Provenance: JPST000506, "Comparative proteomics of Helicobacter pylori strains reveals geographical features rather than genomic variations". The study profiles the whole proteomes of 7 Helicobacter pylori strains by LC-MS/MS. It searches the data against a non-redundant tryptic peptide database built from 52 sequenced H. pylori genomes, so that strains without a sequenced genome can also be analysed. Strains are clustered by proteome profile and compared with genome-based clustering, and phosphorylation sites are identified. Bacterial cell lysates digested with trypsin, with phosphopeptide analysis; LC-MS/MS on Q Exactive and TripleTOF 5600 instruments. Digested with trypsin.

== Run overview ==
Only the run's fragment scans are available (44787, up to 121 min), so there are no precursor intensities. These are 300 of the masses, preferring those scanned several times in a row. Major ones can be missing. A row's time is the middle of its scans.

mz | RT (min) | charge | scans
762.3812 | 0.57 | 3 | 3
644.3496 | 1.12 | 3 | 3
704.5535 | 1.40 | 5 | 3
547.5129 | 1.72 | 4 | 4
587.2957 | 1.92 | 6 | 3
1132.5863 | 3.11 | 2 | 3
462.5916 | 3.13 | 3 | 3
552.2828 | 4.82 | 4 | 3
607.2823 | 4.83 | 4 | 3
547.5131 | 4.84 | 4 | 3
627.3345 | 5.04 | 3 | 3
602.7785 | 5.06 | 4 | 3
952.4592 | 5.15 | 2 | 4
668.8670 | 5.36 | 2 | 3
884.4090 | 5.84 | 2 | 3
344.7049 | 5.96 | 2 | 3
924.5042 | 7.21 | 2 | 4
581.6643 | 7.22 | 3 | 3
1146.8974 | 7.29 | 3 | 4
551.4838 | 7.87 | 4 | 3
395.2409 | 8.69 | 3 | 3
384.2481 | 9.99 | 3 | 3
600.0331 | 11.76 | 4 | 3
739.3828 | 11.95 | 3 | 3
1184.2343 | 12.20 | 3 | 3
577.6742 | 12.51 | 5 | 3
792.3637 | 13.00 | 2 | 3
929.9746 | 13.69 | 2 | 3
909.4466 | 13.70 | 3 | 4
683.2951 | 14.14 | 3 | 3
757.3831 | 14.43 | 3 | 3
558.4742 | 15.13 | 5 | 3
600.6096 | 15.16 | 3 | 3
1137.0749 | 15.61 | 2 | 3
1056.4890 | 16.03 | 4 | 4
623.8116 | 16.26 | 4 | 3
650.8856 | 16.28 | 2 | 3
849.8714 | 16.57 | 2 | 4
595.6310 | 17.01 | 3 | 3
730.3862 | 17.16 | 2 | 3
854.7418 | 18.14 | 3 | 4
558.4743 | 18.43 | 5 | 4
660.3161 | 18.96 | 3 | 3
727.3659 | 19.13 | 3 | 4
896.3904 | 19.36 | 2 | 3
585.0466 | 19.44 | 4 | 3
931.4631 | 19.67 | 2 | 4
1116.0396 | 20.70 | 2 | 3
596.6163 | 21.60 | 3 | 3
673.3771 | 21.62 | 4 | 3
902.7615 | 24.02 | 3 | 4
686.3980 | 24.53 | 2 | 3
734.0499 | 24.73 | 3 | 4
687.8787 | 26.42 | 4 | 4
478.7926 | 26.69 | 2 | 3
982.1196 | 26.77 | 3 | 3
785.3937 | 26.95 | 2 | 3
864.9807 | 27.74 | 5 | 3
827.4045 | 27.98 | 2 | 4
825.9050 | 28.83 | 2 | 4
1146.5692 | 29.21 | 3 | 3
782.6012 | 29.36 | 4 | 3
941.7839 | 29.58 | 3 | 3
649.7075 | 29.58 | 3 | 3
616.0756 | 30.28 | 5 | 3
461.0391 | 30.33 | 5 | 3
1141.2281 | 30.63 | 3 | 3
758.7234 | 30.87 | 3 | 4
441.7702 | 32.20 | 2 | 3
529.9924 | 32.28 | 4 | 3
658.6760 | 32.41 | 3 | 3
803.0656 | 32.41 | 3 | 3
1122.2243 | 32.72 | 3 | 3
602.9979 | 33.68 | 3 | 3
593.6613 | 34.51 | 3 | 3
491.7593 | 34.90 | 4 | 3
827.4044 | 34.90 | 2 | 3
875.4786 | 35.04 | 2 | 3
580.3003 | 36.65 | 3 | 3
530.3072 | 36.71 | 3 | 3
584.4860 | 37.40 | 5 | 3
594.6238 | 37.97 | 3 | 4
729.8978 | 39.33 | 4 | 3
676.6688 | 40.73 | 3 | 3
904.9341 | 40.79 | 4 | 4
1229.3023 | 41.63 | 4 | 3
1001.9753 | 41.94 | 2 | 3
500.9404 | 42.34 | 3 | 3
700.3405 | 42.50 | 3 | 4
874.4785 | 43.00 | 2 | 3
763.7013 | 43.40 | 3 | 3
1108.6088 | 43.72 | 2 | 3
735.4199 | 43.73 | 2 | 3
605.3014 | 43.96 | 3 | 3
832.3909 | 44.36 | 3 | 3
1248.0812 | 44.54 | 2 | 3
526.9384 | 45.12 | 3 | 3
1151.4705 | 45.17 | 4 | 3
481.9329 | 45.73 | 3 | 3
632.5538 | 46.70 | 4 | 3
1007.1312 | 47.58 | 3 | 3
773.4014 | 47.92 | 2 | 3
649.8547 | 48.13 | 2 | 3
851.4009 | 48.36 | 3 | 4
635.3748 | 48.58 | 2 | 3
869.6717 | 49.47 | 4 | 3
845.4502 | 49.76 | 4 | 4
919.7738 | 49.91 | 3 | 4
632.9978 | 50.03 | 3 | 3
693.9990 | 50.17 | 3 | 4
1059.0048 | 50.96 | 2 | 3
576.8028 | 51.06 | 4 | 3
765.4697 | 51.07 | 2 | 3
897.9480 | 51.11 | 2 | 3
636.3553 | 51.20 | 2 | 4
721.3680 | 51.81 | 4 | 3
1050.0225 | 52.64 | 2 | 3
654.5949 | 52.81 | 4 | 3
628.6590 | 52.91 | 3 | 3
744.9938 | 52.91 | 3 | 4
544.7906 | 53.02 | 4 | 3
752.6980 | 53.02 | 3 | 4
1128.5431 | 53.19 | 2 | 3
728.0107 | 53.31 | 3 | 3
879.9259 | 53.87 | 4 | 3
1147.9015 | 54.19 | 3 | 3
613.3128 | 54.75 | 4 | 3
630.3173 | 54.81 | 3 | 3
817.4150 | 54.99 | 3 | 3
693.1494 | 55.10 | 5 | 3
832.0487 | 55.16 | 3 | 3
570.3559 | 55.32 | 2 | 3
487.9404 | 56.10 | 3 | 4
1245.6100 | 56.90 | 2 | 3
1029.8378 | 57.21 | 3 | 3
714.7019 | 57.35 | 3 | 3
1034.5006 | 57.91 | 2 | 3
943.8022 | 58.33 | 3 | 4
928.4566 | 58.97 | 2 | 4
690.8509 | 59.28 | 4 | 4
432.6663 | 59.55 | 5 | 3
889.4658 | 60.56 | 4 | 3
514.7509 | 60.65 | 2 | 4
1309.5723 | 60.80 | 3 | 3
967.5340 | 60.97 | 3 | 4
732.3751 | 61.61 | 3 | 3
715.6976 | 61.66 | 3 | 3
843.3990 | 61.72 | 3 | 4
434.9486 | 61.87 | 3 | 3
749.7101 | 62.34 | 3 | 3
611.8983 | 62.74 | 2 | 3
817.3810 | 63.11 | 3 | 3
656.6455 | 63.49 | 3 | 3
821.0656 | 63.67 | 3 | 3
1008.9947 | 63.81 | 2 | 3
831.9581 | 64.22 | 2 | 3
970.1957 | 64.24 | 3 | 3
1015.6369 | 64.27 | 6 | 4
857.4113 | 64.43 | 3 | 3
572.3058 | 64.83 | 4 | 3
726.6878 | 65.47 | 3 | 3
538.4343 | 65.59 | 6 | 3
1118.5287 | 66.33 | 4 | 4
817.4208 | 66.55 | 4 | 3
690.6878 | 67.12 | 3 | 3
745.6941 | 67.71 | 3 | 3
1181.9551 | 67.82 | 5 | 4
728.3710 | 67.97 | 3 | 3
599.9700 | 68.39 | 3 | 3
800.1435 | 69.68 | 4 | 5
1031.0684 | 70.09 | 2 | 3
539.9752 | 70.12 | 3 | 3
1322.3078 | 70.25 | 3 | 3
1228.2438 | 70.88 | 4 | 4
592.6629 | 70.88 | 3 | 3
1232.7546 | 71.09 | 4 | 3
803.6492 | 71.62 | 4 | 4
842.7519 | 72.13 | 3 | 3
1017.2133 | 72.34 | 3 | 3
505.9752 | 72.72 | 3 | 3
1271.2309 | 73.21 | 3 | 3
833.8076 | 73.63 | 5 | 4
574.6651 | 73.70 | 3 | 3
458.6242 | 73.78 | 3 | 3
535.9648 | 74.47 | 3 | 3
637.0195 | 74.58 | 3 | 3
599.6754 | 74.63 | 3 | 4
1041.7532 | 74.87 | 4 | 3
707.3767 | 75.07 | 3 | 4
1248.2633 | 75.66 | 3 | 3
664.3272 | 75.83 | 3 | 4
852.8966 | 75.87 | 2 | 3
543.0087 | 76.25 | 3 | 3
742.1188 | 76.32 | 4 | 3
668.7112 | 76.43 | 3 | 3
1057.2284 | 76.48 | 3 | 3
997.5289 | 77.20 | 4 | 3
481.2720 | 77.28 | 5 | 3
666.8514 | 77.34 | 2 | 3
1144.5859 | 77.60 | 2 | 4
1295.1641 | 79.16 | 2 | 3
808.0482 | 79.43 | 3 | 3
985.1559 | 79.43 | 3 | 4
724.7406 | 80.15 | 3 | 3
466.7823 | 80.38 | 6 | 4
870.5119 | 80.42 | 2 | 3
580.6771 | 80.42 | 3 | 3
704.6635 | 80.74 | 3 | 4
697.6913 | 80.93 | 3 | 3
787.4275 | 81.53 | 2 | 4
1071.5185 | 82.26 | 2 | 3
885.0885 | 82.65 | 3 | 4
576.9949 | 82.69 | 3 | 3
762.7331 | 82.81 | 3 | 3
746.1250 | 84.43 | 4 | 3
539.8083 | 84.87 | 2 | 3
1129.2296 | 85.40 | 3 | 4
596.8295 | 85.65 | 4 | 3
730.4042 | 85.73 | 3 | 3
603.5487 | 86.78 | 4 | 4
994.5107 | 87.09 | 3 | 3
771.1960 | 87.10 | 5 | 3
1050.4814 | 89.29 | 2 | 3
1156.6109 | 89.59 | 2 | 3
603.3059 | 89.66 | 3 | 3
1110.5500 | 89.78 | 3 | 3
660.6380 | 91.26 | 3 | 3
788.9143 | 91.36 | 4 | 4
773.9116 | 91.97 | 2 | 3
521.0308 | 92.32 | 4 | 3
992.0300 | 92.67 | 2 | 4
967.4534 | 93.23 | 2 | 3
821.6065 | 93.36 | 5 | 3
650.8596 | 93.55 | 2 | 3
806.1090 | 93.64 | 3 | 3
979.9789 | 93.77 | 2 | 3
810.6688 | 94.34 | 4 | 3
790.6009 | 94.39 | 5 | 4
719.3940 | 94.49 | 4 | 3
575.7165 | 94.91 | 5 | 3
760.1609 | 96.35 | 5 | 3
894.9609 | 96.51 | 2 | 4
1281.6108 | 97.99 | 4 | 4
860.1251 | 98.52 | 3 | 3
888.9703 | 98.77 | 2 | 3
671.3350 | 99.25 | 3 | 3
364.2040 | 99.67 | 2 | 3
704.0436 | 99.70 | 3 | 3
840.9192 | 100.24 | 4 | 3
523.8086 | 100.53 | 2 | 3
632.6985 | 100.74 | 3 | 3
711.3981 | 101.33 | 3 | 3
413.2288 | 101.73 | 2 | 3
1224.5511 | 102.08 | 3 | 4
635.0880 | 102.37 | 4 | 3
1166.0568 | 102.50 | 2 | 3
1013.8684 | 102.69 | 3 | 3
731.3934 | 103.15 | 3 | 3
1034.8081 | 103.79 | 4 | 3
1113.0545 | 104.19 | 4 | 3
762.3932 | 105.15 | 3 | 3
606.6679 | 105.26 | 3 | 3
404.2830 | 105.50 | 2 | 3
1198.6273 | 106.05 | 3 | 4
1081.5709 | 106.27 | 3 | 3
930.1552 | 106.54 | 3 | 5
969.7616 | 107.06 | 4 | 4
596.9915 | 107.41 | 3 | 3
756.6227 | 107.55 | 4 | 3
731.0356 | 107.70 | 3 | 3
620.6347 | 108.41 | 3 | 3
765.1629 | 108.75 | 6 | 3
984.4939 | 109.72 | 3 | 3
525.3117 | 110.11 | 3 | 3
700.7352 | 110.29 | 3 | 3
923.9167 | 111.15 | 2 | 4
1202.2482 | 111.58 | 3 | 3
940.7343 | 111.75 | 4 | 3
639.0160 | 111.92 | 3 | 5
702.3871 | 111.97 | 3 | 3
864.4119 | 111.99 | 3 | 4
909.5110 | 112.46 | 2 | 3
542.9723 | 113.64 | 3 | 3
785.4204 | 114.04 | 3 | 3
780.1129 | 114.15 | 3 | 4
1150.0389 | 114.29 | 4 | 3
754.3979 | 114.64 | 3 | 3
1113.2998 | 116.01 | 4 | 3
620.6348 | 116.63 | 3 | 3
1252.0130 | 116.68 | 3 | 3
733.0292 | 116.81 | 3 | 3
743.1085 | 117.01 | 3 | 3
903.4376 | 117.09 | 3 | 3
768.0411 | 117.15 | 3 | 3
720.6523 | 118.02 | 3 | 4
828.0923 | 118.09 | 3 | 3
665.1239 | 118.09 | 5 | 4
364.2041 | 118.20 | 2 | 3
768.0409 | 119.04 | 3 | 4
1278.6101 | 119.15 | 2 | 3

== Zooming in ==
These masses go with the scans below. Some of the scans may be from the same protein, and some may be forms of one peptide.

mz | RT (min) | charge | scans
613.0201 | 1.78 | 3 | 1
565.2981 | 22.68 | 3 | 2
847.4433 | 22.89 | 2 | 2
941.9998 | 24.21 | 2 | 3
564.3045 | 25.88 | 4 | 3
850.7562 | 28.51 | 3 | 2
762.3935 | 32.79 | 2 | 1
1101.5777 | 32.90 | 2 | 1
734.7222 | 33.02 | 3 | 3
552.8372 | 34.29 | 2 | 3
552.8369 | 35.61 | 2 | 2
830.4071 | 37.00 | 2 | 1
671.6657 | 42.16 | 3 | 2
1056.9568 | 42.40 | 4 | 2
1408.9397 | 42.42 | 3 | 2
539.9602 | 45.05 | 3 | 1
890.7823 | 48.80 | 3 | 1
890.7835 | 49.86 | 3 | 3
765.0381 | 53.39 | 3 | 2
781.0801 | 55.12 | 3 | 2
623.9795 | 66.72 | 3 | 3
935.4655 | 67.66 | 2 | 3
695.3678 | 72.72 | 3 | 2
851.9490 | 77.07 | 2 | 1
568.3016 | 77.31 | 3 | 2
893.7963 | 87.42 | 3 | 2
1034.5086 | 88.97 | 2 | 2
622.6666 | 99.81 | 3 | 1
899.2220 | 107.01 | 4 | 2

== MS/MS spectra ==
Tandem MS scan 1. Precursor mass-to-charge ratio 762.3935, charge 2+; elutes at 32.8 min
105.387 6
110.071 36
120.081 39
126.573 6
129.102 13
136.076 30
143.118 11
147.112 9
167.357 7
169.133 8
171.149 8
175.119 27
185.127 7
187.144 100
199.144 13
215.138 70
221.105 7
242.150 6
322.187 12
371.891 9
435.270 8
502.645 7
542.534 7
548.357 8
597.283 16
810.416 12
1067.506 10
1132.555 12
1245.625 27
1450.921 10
Annotated peaks: 175.119 (y(1)), 322.187 (y(2)), 435.270 (y(3)), 548.357 (y(4)), 810.416 (y(6)), 1067.506 (y(8)), 215.138 (b(2)), 1132.555 (y(9)-CH4SO), 187.144 (a(2)), 120.081 (Imm-F)
Sequence: TIIEQEM(+15.99)DLLFR, probability 99%

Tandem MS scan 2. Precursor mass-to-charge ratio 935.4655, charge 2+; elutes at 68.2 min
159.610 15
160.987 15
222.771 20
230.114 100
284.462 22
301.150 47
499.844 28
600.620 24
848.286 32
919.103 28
Annotated peaks: 230.114 (b(2)), 301.150 (b(3))
Sequence: TQALFDIYDTLNVNDK, probability 60%

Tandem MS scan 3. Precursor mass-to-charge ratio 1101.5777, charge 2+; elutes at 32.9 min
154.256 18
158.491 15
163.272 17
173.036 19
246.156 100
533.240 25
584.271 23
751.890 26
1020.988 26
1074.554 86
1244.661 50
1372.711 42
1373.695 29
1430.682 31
Annotated peaks: 246.156 (y(2)), 1074.554 (y(10)), 1244.661 (y(12)), 1372.711 (y(13)), 1373.695 (y(13) isotope)
Sequence: LQEQAFLQGLSTNAQVIDAR, probability 90%

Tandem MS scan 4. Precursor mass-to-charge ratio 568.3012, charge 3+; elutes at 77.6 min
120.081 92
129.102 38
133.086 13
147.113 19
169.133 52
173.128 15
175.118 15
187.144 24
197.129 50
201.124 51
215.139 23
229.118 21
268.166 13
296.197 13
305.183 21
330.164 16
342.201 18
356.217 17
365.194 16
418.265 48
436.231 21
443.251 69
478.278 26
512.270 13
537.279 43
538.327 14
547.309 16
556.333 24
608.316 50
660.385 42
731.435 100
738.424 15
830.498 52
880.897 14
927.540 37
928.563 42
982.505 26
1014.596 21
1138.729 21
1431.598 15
Annotated peaks: 175.118 (y(1)), 436.231 (y(4)), 537.279 (y(5)), 608.316 (y(6)), 365.194 (b(3)), 478.278 (b(4)), 738.424 (b(6)), 982.505 (b(8)), 120.081 (Imm-F)
Sequence: NIHIIFDEIATGFGR, probability 99%

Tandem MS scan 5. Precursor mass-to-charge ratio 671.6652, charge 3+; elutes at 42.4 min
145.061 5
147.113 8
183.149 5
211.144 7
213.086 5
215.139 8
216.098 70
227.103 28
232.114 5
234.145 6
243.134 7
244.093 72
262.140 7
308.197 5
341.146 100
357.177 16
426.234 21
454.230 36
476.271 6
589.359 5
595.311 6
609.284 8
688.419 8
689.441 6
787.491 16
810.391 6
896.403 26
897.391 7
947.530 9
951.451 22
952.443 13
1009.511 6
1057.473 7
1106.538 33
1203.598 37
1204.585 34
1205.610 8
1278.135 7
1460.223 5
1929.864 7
Annotated peaks: 147.113 (y(1)), 262.140 (y(2)), 609.284 (y(5)), 896.403 (y(8)), 1106.538 (y(10)), 1203.598 (y(11)), 244.093 (b(2)), 357.177 (b(3)), 454.230 (b(4)), 145.061 (a(1)), 216.098 (a(2)), 426.234 (a(4)), 183.149 (int(IP-CO)), 211.144 (int(IP)), 215.139 (int(LT)), 227.103 (int(PE)), 308.197 (int(LPP)), 341.146 (int(PEN)), 595.311 (int(PPLTAD)), 1204.585 (y(11) isotope)
Sequence: (+57.02)-DAIPENLPPLTADFAEDK, probability 70%

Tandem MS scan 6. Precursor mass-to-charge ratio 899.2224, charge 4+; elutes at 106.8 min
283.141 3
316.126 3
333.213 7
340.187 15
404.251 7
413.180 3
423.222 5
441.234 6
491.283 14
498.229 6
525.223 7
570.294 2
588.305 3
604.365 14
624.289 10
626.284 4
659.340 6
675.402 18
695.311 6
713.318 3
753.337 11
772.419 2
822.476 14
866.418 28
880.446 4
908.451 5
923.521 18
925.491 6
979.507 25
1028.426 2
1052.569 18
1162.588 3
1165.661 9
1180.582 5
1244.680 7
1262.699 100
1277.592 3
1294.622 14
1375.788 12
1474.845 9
Annotated peaks: 333.213 (y(3)), 404.251 (y(4)), 491.283 (y(5)), 604.365 (y(6)), 675.402 (y(7)), 822.476 (y(8)), 923.521 (y(9)), 1052.569 (y(10)), 1165.661 (y(11)), 1262.699 (y(12)), 1375.788 (y(13)), 1474.845 (y(14)), 525.223 (b(4)), 624.289 (b(5)), 753.337 (b(6)), 866.418 (b(7)), 979.507 (b(8)), 1180.582 (b(10)), 1294.622 (b(11)), 1244.680 (y(12)-H2O), 1162.588 (b(10)-H2O), 1277.592 (b(11)-NH3), 283.141 (int(PNA)), 316.126 (int(SNN)), 340.187 (int(PLE)), 413.180 (int(SNNP)), 441.234 (int(PLET)), 498.229 (int(PNASQ)), 588.305 (int(PLETF)), 626.284 (int(PNASQQ)), 659.340 (int(PLETFA))
Sequence: VC(+57.02)HQVELISNNPNASQQSIVIPLETFALSASVK, probability 99%

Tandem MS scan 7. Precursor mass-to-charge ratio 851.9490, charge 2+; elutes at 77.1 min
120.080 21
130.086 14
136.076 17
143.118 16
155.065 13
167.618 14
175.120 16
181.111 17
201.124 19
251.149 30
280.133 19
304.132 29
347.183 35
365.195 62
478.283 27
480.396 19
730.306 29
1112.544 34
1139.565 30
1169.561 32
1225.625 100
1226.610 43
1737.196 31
The same neutral mass as scan 4, at another charge. Shared peaks include scan 4's b(3), b(4) and y(1).
Annotated peaks: 175.120 (y(1)), 1112.544 (y(10)), 1225.625 (y(11)), 365.195 (b(3)), 478.283 (b(4)), 347.183 (b(3)-H2O), 251.149 (int(IH)), 120.080 (Imm-F), 1226.610 (y(11) isotope)
Sequence: NIHIIFDEIATGFGR, probability 90%

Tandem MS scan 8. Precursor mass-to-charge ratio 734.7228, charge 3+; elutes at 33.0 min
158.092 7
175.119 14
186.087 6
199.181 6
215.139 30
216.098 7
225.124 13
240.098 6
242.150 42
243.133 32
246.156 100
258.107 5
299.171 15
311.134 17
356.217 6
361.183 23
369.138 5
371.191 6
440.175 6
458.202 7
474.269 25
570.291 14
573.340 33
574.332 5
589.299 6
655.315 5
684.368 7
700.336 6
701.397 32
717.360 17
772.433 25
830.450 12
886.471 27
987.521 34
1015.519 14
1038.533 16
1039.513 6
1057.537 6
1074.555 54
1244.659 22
Same neutral mass as scan 3, at another charge and at about the same time. Shared peaks include that scan's y(2), y(10) and y(12).
Annotated peaks: 175.119 (y(1)), 246.156 (y(2)), 361.183 (y(3)), 474.269 (y(4)), 573.340 (y(5)), 701.397 (y(6)), 772.433 (y(7)), 886.471 (y(8)), 987.521 (y(9)), 1074.555 (y(10)), 1244.659 (y(12)), 242.150 (b(2)), 371.191 (b(3)), 570.291 (b(5)), 717.360 (b(6)), 830.450 (b(7)), 1015.519 (b(9)), 158.092 (y(1)-NH3), 684.368 (y(6)-NH3), 1057.537 (y(10)-NH3), 225.124 (b(2)-NH3), 700.336 (b(6)-NH3), 186.087 (int(QG)), 216.098 (int(TN)), 240.098 (int(QE-H2O)), 258.107 (int(QE)), 299.171 (int(LQG))
Sequence: LQEQAFLQGLSTNAQVIDAR, probability 99%

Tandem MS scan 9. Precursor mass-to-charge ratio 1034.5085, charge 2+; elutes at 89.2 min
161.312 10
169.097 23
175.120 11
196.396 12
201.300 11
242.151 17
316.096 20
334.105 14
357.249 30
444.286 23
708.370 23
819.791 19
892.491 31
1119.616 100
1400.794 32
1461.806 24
Annotated peaks: 357.249 (y(3)), 444.286 (y(4)), 1461.806 (y(13)), 334.105 (b(3)), 316.096 (b(3)-H2O)
Sequence: EGM(+15.99)LC(+57.02)GYESIQNLLSPLK, probability 60%

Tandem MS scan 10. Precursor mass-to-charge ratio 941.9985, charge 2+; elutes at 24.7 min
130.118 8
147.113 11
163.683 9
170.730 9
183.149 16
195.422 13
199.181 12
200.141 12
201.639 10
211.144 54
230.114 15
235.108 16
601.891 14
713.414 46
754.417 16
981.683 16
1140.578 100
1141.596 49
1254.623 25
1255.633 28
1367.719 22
Annotated peaks: 147.113 (y(1)), 713.414 (y(6)), 1140.578 (y(10)), 1254.623 (y(11)), 1367.719 (y(12)), 235.108 (b(2)), 183.149 (int(PL-CO)), 211.144 (int(PL)), 1141.596 (y(10) isotope), 1255.633 (y(11) isotope)
Sequence: SFAPLLNPNESPLEQVK, probability 45% / SFAPLINPNESPLEQVK, probability 45%
I/L variants: identical fragment masses.

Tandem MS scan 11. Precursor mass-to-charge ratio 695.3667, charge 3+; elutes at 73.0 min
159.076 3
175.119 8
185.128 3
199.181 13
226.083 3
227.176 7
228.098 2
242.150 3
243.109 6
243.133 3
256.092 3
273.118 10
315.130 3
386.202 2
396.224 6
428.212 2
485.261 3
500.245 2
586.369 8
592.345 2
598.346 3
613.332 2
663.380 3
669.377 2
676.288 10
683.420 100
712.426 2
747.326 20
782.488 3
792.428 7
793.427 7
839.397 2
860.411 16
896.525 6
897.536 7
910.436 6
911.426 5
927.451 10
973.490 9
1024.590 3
Annotated peaks: 175.119 (y(1)), 676.288 (y(5)), 747.326 (y(6)), 860.411 (y(7)), 973.490 (y(8)), 227.176 (b(2)), 485.261 (b(4)), 598.346 (b(5)), 273.118 (y(4)-NH3++), 199.181 (a(2)), 315.130 (int(ANE)), 386.202 (int(IANS)), 428.212 (int(IANE))
Sequence: LIEELIANSQLIANEEER, probability 99%

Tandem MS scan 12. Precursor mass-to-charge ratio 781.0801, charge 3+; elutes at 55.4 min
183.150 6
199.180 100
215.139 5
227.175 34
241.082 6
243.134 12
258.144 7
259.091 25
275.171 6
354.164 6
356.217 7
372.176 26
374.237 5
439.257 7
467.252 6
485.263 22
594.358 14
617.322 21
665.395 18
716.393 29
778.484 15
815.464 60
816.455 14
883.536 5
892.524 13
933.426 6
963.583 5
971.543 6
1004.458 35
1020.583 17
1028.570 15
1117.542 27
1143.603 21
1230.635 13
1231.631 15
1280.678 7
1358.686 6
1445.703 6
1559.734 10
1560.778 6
Against scan 11, the neutral mass is about 257.14 Da heavier. Recurring here: that scan's b(2) and b(4). Shifted by that mass: that scan's y(5) to 933.426 (y(7) here), y(6) to 1004.458 (y(8) here), y(7) to 1117.542 (y(9) here), y(8) to 1230.635 (y(10) here).
Annotated peaks: 933.426 (y(7)), 1004.458 (y(8)), 1117.542 (y(9)), 1230.635 (y(10)), 1358.686 (y(11)), 1445.703 (y(12)), 1559.734 (y(13)), 227.175 (b(2)), 356.217 (b(3)), 485.263 (b(4)), 258.144 (y(2)-H2O), 467.252 (b(4)-H2O), 199.180 (a(2)), 215.139 (int(IE-CO)), 241.082 (int(EE-H2O)), 243.134 (int(IE)), 259.091 (int(EE)), 354.164 (int(IEE-H2O)), 372.176 (int(IEE)), 1231.631 (y(10) isotope)
Sequence: LIEELIANSQLIANEEEREK, probability 99%

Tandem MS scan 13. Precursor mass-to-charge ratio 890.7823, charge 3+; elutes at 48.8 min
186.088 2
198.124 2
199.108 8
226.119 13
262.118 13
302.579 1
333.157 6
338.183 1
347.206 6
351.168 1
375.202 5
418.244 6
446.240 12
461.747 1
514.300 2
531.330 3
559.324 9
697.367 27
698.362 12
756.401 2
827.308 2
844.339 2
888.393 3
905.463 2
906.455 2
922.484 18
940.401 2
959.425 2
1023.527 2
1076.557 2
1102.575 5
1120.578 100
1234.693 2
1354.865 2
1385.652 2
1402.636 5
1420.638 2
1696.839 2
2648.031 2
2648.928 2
Annotated peaks: 338.183 (y(2)), 697.367 (y(5)), 922.484 (y(7)), 461.747 (y(7)++), 1023.527 (y(8)), 1120.578 (y(9)), 262.118 (b(3)), 375.202 (b(4)), 446.240 (b(5)), 559.324 (b(6)), 1102.575 (y(9)-H2O), 756.401 (b(8)-H2O), 347.206 (a(4)), 418.244 (a(5)), 531.330 (a(6)), 186.088 (int(AN)), 198.124 (int(PQ-CO)), 199.108 (int(PT)), 226.119 (int(PQ)), 698.362 (y(5) isotope)
Sequence: GGFIALSQM(+15.99)GDANASIPTPQPVYYR isolated at M+1, probability 90%

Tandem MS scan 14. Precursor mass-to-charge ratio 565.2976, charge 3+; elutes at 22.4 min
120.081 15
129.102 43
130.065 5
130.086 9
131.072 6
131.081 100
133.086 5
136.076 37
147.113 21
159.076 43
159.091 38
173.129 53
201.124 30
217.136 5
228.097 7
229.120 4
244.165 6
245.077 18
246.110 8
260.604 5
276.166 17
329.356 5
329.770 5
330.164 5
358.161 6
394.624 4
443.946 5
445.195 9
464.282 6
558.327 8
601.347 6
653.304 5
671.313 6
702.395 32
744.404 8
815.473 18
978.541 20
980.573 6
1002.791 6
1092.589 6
Annotated peaks: 147.113 (y(1)), 464.282 (y(4)), 601.347 (y(5)), 702.395 (y(6)), 815.473 (y(7)), 978.541 (y(8)), 159.076 (b(2)), 246.110 (b(3)), 129.102 (y(1)-H2O), 130.086 (y(1)-NH3), 228.097 (b(3)-H2O), 131.081 (a(2)), 173.129 (int(SL-CO)), 201.124 (int(SL)), 229.120 (int(DI)), 245.077 (int(ED)), 330.164 (int(SLE)), 358.161 (int(LED)), 445.195 (int(SLED)), 120.081 (Imm-F), 136.076 (Imm-Y)
Sequence: SASLEDIYLTHGFLK, probability 99%

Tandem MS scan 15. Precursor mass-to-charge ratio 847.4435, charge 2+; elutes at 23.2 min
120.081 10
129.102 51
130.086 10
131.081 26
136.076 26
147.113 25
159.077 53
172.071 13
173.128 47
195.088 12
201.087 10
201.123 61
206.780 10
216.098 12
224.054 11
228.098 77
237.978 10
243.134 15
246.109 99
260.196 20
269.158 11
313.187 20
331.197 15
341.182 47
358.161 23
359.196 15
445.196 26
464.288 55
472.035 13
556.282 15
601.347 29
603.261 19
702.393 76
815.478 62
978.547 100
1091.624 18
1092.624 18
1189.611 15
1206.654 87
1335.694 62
The same neutral mass as scan 14, in a different charge state. Shared peaks include that scan's b(2), b(3), y(1), y(4), y(5), y(6), y(7) and y(8).
Annotated peaks: 147.113 (y(1)), 260.196 (y(2)), 464.288 (y(4)), 601.347 (y(5)), 702.393 (y(6)), 815.478 (y(7)), 978.547 (y(8)), 1091.624 (y(9)), 1206.654 (y(10)), 1335.694 (y(11)), 159.077 (b(2)), 246.109 (b(3)), 359.196 (b(4)), 603.261 (b(6)), 129.102 (y(1)-H2O), 130.086 (y(1)-NH3), 228.098 (b(3)-H2O), 341.182 (b(4)-H2O), 131.081 (a(2)), 331.197 (a(4)), 173.128 (int(SL-CO)), 195.088 (int(HG)), 201.123 (int(SL)), 243.134 (int(LE)), 358.161 (int(LED)), 445.196 (int(SLED)), 120.081 (Imm-F), 136.076 (Imm-Y), 1092.624 (y(9) isotope)
Sequence: SASLEDIYLTHGFLK, probability 99%

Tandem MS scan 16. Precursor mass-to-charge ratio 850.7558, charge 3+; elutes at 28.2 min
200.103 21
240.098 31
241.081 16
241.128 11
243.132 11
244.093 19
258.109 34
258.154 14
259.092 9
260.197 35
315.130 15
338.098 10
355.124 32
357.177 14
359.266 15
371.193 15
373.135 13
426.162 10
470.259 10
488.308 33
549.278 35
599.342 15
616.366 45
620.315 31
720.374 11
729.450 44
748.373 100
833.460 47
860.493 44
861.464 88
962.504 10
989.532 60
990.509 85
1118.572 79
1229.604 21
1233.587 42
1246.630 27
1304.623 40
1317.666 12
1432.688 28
Annotated peaks: 260.197 (y(2)), 359.266 (y(3)), 488.308 (y(4)), 616.366 (y(5)), 729.450 (y(6)), 860.493 (y(7)), 989.532 (y(8)), 1246.630 (y(10)), 1317.666 (y(11)), 258.154 (b(2)), 549.278 (b(4)), 620.315 (b(5)), 748.373 (b(6)), 861.464 (b(7)), 990.509 (b(8)), 1233.587 (b(10)), 1304.623 (b(11)), 1432.688 (b(12)), 599.342 (y(5)-NH3), 1229.604 (y(10)-NH3), 241.128 (b(2)-NH3), 720.374 (a(6)), 833.460 (a(7)), 962.504 (a(8)), 200.103 (int(QA)), 240.098 (int(EQ-H2O)), 241.081 (int(EE-H2O)), 243.132 (int(IE)), 244.093 (int(QD)), 258.109 (int(EQ)), 259.092 (int(EE)), 315.130 (int(QDA)), 355.124 (int(EQD-H2O)), 357.177 (int(QEV)), 371.193 (int(QIE)), 373.135 (int(EQD)), 470.259 (int(IQEV))
Sequence: TRYQAQIEQDAQEEMIQEVLK, probability 99%

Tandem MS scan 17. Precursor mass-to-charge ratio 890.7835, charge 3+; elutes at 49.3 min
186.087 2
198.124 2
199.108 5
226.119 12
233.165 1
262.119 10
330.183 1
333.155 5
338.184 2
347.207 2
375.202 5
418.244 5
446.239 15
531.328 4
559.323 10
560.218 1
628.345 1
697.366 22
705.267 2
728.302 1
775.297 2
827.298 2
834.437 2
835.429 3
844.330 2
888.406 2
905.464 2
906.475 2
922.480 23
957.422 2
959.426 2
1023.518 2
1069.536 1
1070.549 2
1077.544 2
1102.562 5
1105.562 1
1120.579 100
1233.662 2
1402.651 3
Annotated peaks: 333.155 (b(2)), 446.239 (b(3)), 559.323 (b(4)), 922.480 (b(7)), 697.366 (y(11)-NH3++), 628.345 (b(5)-H2O), 418.244 (a(3)), 531.328 (a(4))
Sequence: (+57.02)-M(+15.99)KIISFENHSVC(+57.02)DKHLLIPC(+57.02)R, probability 40%

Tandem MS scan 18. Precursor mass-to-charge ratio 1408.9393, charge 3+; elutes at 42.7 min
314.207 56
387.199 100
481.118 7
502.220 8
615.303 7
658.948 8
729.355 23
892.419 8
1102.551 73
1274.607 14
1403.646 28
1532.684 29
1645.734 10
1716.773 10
Annotated peaks: 387.199 (y(3)), 502.220 (y(4)), 615.303 (y(5)), 729.355 (y(6)), 892.419 (y(7)), 1102.551 (y(9)), 1274.607 (y(11)), 1403.646 (y(12)), 1532.684 (y(13)), 1645.734 (y(14)), 1716.773 (y(15)), 314.207 (b(3))
Sequence: SLLVNDEC(+57.02)IAC(+57.02)DAC(+57.02)REEC(+57.02)PSEAIEEGDPIYNIDPDR, probability 90%

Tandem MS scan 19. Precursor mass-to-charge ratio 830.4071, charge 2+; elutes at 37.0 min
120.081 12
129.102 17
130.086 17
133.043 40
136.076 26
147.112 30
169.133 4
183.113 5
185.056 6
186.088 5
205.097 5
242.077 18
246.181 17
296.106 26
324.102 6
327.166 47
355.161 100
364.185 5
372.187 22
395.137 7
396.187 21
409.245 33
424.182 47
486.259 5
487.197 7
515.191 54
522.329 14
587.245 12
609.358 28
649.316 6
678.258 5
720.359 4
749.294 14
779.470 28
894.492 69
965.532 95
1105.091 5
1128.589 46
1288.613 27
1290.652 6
Annotated peaks: 147.112 (y(1)), 246.181 (y(2)), 409.245 (y(3)), 522.329 (y(4)), 609.358 (y(5)), 779.470 (y(7)), 894.492 (y(8)), 965.532 (y(9)), 1128.589 (y(10)), 1288.613 (y(11)), 372.187 (b(4)), 129.102 (y(1)-H2O), 130.086 (y(1)-NH3), 185.056 (b(2)-NH3), 242.077 (b(3)-NH3), 355.161 (b(4)-NH3), 515.191 (b(5)-NH3), 678.258 (b(6)-NH3), 749.294 (b(7)-NH3), 296.106 (int(C(+57.02)Y-CO)), 324.102 (int(C(+57.02)Y)), 364.185 (int(SLY)), 395.137 (int(C(+57.02)YA)), 133.043 (Imm-C(cam)), 136.076 (Imm-Y)
Sequence: SNGLC(+57.02)YAN(+0.98)GISLYVK, probability 99%

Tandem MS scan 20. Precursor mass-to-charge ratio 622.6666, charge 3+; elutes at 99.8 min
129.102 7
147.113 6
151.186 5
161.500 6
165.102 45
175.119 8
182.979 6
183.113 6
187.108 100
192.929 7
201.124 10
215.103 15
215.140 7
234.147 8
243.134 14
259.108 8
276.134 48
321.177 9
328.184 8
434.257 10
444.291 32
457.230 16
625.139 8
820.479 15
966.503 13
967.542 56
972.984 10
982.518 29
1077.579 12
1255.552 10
Annotated peaks: 147.113 (y(1)), 234.147 (y(2)), 321.177 (y(3)), 434.257 (y(4)), 982.518 (y(9)), 215.103 (b(2)), 328.184 (b(3)), 457.230 (b(4)), 129.102 (y(1)-H2O), 187.108 (a(2))
Sequence: DVLEVSQLSFNSILSSK, probability 99%

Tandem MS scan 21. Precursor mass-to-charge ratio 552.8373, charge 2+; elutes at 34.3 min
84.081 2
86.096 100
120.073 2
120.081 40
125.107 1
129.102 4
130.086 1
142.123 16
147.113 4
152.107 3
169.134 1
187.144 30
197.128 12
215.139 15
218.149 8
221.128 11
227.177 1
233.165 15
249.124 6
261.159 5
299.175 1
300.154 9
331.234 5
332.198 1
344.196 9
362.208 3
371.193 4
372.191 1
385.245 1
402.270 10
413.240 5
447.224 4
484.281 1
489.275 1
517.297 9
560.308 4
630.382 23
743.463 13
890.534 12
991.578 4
Annotated peaks: 147.113 (y(1)), 218.149 (y(2)), 331.234 (y(3)), 402.270 (y(4)), 517.297 (y(5)), 630.382 (y(6)), 743.463 (y(7)), 890.534 (y(8)), 991.578 (y(9)), 215.139 (b(2)), 362.208 (b(3)), 129.102 (y(1)-H2O), 130.086 (y(1)-NH3), 385.245 (y(4)-NH3), 197.128 (b(2)-H2O), 344.196 (b(3)-H2O), 187.144 (a(2)), 221.128 (int(TF-CO)), 227.177 (int(II)), 233.165 (int(FI-CO)), 249.124 (int(TF)), 261.159 (int(FI)), 300.154 (int(IDA)), 371.193 (int(DALA)), 413.240 (int(IIDA)), 489.275 (int(FIID)), 84.081 (Imm-K-NH3), 86.096 (Imm-L/I), 120.081 (Imm-F), 372.191 (int(DALA) isotope)
Sequence: ITFIIDALAK, probability 99%

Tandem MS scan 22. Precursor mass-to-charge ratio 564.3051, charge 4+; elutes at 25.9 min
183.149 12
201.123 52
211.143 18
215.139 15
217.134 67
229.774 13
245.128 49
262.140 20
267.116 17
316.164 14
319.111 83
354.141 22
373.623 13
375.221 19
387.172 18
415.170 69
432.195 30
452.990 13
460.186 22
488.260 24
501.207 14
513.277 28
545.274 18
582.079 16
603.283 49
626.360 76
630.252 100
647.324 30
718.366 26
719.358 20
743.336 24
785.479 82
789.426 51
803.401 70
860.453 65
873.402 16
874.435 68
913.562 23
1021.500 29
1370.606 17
Annotated peaks: 262.140 (y(2)), 375.221 (y(3)), 785.479 (y(7)), 913.562 (y(8)), 354.141 (b(3)), 501.207 (b(4)), 630.252 (b(5)), 743.336 (b(6))
Sequence: DTHFEIEADIGLKPTIVLDK, probability 90%

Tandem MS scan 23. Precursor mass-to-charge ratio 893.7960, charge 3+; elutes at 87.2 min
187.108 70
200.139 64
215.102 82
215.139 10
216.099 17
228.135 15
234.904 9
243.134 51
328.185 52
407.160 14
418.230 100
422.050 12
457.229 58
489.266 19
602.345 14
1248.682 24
Compared with scan 20, the neutral mass is about 813.39 Da heavier. Shared peaks include that scan's b(2), b(3) and b(4).
Annotated peaks: 418.230 (y(4)), 489.266 (y(5)), 602.345 (y(6)), 215.102 (b(2)), 328.185 (b(3)), 457.229 (b(4)), 187.108 (a(2)), 215.139 (int(LE-CO)), 216.099 (int(SQ)), 243.134 (int(LE))
Sequence: DVLEVSQLSFNSILSSKDDLAPSSK, probability 90%

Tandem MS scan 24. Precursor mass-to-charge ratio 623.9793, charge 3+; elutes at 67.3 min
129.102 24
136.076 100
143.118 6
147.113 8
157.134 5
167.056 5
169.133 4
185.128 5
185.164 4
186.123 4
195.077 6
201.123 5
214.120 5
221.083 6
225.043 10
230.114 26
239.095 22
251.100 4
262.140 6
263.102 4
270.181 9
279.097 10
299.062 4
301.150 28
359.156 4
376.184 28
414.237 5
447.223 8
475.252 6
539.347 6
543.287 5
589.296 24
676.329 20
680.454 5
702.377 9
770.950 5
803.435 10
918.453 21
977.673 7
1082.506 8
Annotated peaks: 147.113 (y(1)), 262.140 (y(2)), 376.184 (y(3)), 475.252 (y(4)), 589.296 (y(5)), 702.377 (y(6)), 803.435 (y(7)), 918.453 (y(8)), 230.114 (b(2)), 301.150 (b(3)), 414.237 (b(4)), 676.329 (b(6)), 129.102 (y(1)-H2O), 359.156 (y(3)-NH3), 157.134 (int(AL-CO)), 185.128 (int(AL)), 186.123 (int(NV-CO)), 214.120 (int(NV)), 251.100 (int(YD-CO)), 263.102 (int(FD)), 279.097 (int(YD)), 447.223 (int(ALFD)), 136.076 (Imm-Y)
Sequence: TQALFDIYDTLNVNDK, probability 99%

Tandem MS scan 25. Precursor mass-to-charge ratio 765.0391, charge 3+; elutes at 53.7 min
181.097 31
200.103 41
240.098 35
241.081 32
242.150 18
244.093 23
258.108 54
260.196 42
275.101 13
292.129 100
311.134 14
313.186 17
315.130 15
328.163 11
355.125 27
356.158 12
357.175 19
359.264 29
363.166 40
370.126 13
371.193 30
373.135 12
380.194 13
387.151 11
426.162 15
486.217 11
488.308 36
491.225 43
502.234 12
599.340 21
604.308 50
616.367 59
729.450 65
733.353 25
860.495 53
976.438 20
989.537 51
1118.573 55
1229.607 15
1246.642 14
Compared with scan 16, this peptide measures about 257.15 Da lighter. Shared peaks include scan 16's y(2), y(3), y(4), y(5), y(6), y(7), y(8) and y(10). Shifted by that mass: scan 16's b(4) to 292.129 (b(2) here), b(5) to 363.166 (b(3) here), b(6) to 491.225 (b(4) here), b(7) to 604.308 (b(5) here), b(8) to 733.353 (b(6) here).
Annotated peaks: 260.196 (y(2)), 359.264 (y(3)), 488.308 (y(4)), 616.367 (y(5)), 729.450 (y(6)), 860.495 (y(7)), 989.537 (y(8)), 1118.573 (y(9)), 1246.642 (y(10)), 292.129 (b(2)), 363.166 (b(3)), 491.225 (b(4)), 604.308 (b(5)), 733.353 (b(6)), 976.438 (b(8)), 599.340 (y(5)-NH3), 1229.607 (y(10)-NH3), 275.101 (b(2)-NH3), 200.103 (int(QA)), 240.098 (int(EQ-H2O)), 242.150 (int(QI)), 244.093 (int(QD)), 258.108 (int(EQ)), 313.186 (int(AQI)), 315.130 (int(QDA)), 328.163 (int(QAQ)), 355.125 (int(EQD-H2O)), 357.175 (int(QEV)), 371.193 (int(QIE)), 373.135 (int(EQD)), 387.151 (int(QEE)), 486.217 (int(IEQD)), 502.234 (int(EMIQ))
Sequence: YQAQIEQDAQEEMIQEVLK, probability 99%

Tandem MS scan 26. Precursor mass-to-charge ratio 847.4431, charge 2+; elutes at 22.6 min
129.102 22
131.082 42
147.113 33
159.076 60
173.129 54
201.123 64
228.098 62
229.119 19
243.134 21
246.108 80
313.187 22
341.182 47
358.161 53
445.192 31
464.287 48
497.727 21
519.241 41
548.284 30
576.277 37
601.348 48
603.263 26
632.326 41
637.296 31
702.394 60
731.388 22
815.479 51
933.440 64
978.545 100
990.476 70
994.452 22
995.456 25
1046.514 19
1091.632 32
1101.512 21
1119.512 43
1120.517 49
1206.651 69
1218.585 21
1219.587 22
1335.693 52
The same neutral mass as scan 14, in a different charge state and at about the same time. Shared peaks include scan 14's b(2), b(3), y(1), y(4), y(5), y(6), y(7) and y(8).
Annotated peaks: 147.113 (y(1)), 464.287 (y(4)), 601.348 (y(5)), 702.394 (y(6)), 815.479 (y(7)), 978.545 (y(8)), 1091.632 (y(9)), 1206.651 (y(10)), 1335.693 (y(11)), 159.076 (b(2)), 246.108 (b(3)), 603.263 (b(6)), 129.102 (y(1)-H2O), 228.098 (b(3)-H2O), 341.182 (b(4)-H2O), 131.082 (a(2)), 173.129 (int(SL-CO)), 201.123 (int(SL)), 229.119 (int(DI)), 243.134 (int(LE)), 358.161 (int(LED)), 445.192 (int(SLED))
Sequence: SASLEDIYLTHGFLK, probability 99%

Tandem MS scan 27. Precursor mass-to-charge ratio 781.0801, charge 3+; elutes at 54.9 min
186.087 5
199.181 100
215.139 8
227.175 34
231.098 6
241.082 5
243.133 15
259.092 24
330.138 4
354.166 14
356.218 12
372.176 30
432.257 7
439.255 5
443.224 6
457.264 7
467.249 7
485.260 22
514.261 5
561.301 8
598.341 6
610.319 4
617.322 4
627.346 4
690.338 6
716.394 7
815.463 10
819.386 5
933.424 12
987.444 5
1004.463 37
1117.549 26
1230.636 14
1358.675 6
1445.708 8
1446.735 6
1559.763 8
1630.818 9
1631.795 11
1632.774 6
The same precursor as scan 12. Shared peaks include scan 12's b(4), y(7), y(8), y(9), y(10), y(11), y(12) and y(13).
Annotated peaks: 432.257 (y(3)), 561.301 (y(4)), 690.338 (y(5)), 819.386 (y(6)), 933.424 (y(7)), 1004.463 (y(8)), 1117.549 (y(9)), 1230.636 (y(10)), 1358.675 (y(11)), 1445.708 (y(12)), 1559.763 (y(13)), 1630.818 (y(14)), 227.175 (b(2)), 356.218 (b(3)), 485.260 (b(4)), 598.341 (b(5)), 987.444 (y(8)-NH3), 467.249 (b(4)-H2O), 199.181 (a(2)), 457.264 (a(4)), 186.087 (int(AN)), 215.139 (int(IE-CO)), 231.098 (int(EE-CO)), 241.082 (int(EE-H2O)), 243.133 (int(IE)), 259.092 (int(EE)), 330.138 (int(NSQ)), 354.166 (int(IEE-H2O)), 372.176 (int(IEE)), 443.224 (int(NSQL)), 1446.735 (y(12) isotope), 1631.795 (y(14) isotope), 1632.774 (y(14) 2nd isotope)
Sequence: LIEELIANSQLIANEEEREK, probability 99%

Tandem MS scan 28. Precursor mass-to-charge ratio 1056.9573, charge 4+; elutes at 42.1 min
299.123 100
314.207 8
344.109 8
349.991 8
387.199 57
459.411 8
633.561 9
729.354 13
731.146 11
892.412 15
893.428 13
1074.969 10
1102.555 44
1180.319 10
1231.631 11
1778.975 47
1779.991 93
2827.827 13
The same neutral mass as scan 18, in a different charge state. Shared peaks include scan 18's b(3), y(3), y(6), y(7) and y(9).
Annotated peaks: 387.199 (y(3)), 729.354 (y(6)), 892.412 (y(7)), 1102.555 (y(9)), 314.207 (b(3)), 893.428 (y(7) isotope)
Sequence: SLLVNDEC(+57.02)IAC(+57.02)DAC(+57.02)REEC(+57.02)PSEAIEEGDPIYNIDPDR, probability 60%

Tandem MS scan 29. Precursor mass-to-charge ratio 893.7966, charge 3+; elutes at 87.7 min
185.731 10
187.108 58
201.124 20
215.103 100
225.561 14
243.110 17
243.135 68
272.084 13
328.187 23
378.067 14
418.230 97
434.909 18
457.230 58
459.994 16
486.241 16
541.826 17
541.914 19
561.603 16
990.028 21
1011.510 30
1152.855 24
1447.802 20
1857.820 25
Same precursor as scan 23. Shared peaks include scan 23's b(2), b(3), b(4) and y(4).
Annotated peaks: 418.230 (y(4)), 215.103 (b(2)), 328.187 (b(3)), 457.230 (b(4)), 187.108 (a(2)), 201.124 (int(LS)), 243.135 (int(LE))
Sequence: DVLEVSQLSFNSILSSKDDLAPSSK, probability 60%

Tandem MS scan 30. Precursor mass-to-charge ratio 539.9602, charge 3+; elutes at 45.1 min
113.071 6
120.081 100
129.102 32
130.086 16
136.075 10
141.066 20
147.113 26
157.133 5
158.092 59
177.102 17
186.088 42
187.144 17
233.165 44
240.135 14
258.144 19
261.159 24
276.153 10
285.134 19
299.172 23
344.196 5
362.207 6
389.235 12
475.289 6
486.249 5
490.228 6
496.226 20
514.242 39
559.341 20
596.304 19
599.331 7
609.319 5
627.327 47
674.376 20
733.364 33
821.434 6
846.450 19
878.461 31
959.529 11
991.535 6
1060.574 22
Annotated peaks: 147.113 (y(1)), 276.153 (y(2)), 389.235 (y(3)), 559.341 (y(5)), 674.376 (y(6)), 821.434 (y(7)), 878.461 (y(8)), 991.535 (y(9)), 285.134 (b(2)), 514.242 (b(5)), 627.327 (b(6)), 129.102 (y(1)-H2O), 130.086 (y(1)-NH3), 258.144 (y(2)-H2O), 496.226 (b(5)-H2O), 609.319 (b(6)-H2O), 486.249 (a(5)), 599.331 (a(6)), 120.081 (Imm-F)
Sequence: HFASALLGFDGLIEK, probability 99%
Probably mixed in: NAIFITLLHSYAQK (3+), giving 186.088 (b(2)), 299.172 (b(3)), 596.304 (y(5)), 733.364 (y(6)), 846.450 (y(7)), 959.529 (y(8)), 1060.574 (y(9))

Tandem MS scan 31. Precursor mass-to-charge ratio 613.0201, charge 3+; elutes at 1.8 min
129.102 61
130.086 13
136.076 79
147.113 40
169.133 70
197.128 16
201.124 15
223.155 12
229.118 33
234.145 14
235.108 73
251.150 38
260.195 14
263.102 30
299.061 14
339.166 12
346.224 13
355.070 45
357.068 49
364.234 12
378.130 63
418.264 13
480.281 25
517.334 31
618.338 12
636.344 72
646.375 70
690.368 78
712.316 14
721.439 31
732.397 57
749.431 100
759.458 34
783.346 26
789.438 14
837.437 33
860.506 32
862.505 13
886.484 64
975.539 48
Annotated peaks: 147.113 (y(1)), 260.195 (y(2)), 418.264 (y(4)), 517.334 (y(5)), 646.375 (y(6)), 759.458 (y(7)), 860.506 (y(8)), 975.539 (y(9)), 251.150 (b(2)), 364.234 (b(3)), 636.344 (b(6)), 749.431 (b(7)), 862.505 (b(8)), 789.438 (b(15)++), 129.102 (y(1)-H2O), 130.086 (y(1)-NH3), 201.124 (y(4)-NH3++), 346.224 (b(3)-H2O), 618.338 (b(6)-H2O), 732.397 (b(7)-NH3), 223.155 (a(2)), 721.439 (a(7)), 229.118 (int(ID))
Sequence: HLIQSGLIDTIEVGTIK, probability 99%

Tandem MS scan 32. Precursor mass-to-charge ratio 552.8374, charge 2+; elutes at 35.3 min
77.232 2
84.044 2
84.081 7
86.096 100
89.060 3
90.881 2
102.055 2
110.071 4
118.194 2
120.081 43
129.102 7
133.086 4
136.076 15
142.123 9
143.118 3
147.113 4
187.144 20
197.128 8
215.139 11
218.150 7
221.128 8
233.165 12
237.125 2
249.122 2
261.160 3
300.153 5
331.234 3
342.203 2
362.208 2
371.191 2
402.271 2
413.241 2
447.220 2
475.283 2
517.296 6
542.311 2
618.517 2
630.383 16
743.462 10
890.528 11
Same precursor as scan 21. Shared peaks include that scan's y(1), y(2), y(3), y(4), y(5), y(6), y(7) and y(8).
Annotated peaks: 147.113 (y(1)), 218.150 (y(2)), 331.234 (y(3)), 402.271 (y(4)), 517.296 (y(5)), 630.383 (y(6)), 743.462 (y(7)), 890.528 (y(8)), 215.139 (b(2)), 362.208 (b(3)), 129.102 (y(1)-H2O), 197.128 (b(2)-H2O), 187.144 (a(2)), 221.128 (int(TF-CO)), 233.165 (int(FI-CO)), 249.122 (int(TF)), 261.160 (int(FI)), 300.153 (int(IDA)), 342.203 (int(IID)), 371.191 (int(DALA)), 413.241 (int(IIDA)), 84.081 (Imm-K-NH3), 86.096 (Imm-L/I), 120.081 (Imm-F)
Sequence: ITFIIDALAK, probability 99%

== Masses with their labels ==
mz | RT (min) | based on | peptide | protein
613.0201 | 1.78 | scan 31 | HLIQSGLIDTIEVGTIK | protein adenylyltransferase (A0A0B2DYL8)
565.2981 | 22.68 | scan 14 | SASLEDIYLTHGFLK | tpiA
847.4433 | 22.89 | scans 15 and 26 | SASLEDIYLTHGFLK | tpiA
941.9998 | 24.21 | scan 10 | SFAPLLNPNESPLEQVK (I or L uncertain) | Aminotransferase class V-fold PLP-dependent enzyme (A0AAE7TRI4)
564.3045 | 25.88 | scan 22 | DTHFEIEADIGLKPTIVLDK | tig
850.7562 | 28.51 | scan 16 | TRYQAQIEQDAQEEMIQEVLK | tig
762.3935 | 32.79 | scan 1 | TIIEQEM(+15.99)DLLFR | tig
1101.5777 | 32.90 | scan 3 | LQEQAFLQGLSTNAQVIDAR | Outer membrane efflux protein (A0AAD1G2Z6)
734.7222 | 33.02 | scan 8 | LQEQAFLQGLSTNAQVIDAR | Outer membrane efflux protein (A0AAD1G2Z6)
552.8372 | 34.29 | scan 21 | ITFIIDALAK | tig
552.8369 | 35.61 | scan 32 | ITFIIDALAK | tig
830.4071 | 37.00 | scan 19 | SNGLC(+57.02)YAN(+0.98)GISLYVK | Cag pathogenicity island protein (Q75XQ7)
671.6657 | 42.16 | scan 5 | (+57.02)-DAIPENLPPLTADFAEDK (uncertain) | ALB of Bos taurus, a contaminant, if the peptide is right
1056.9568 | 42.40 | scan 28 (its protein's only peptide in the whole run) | SLLVNDEC(+57.02)IAC(+57.02)DAC(+57.02)REEC(+57.02)PSEAIEEGDPIYNIDPDR (uncertain) | Ferredoxin (A0ABD6QY17), if the peptide is right (rests on one peptide)
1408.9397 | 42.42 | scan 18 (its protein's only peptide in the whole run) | SLLVNDEC(+57.02)IAC(+57.02)DAC(+57.02)REEC(+57.02)PSEAIEEGDPIYNIDPDR | Ferredoxin (A0ABD6QY17) (rests on one peptide)
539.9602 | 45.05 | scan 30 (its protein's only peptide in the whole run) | HFASALLGFDGLIEK | GTP cyclohydrolase 1 type 2 homolog (A0AB74KJL8) (rests on one peptide)
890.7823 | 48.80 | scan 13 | GGFIALSQM(+15.99)GDANASIPTPQPVYYR isolated at M+1 | ureB
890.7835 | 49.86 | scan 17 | (+57.02)-M(+15.99)KIISFENHSVC(+57.02)DKHLLIPC(+57.02)R (only a guess) | Apea-like HEPN domain-containing protein (A0AB73RV04), if the peptide is right
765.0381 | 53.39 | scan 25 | YQAQIEQDAQEEMIQEVLK | tig
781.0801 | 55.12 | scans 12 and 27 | LIEELIANSQLIANEEEREK | Cag pathogenicity island protein (Q75XQ7)
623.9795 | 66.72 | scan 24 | TQALFDIYDTLNVNDK | Cag pathogenicity island protein (Q75XQ7)
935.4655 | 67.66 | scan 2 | TQALFDIYDTLNVNDK (uncertain) | Cag pathogenicity island protein (Q75XQ7), if the peptide is right
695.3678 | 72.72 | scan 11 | LIEELIANSQLIANEEER | Cag pathogenicity island protein (Q75XQ7)
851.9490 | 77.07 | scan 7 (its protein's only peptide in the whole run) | NIHIIFDEIATGFGR | bioA (rests on one peptide)
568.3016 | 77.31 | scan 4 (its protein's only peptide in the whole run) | NIHIIFDEIATGFGR | bioA (rests on one peptide)
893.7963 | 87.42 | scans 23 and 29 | DVLEVSQLSFNSILSSKDDLAPSSK | Outer membrane efflux protein (A0AAD1G2Z6)
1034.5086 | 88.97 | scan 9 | EGM(+15.99)LC(+57.02)GYESIQNLLSPLK (uncertain) | Cag pathogenicity island protein (Q75XQ7), if the peptide is right
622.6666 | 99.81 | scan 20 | DVLEVSQLSFNSILSSK | Outer membrane efflux protein (A0AAD1G2Z6)
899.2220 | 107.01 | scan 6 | VC(+57.02)HQVELISNNPNASQQSIVIPLETFALSASVK | pgbB

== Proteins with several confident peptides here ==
- Scans 1, 16, 21, 22, 25 and 32: 5 peptides of Trigger factor (tig, P56420). These scans cover residues 56-76, 102-121, 312-323 and 361-370 of its 451 residues.
- Scans 3, 8, 20 and 23: 3 peptides of Outer membrane efflux protein (HPATCC43504_00042, A0AAD1G2Z6). These scans cover residues 282-306 and 454-473 of its 512 residues. Scan 29 may belong here too.
- Scans 11, 12, 19, 24 and 27: 4 peptides of Cag pathogenicity island protein (HP0522, Q75XQ7). These scans cover residues 74-89, 285-304 and 423-437 of its 481 residues. Scans 2 and 9 may belong here too.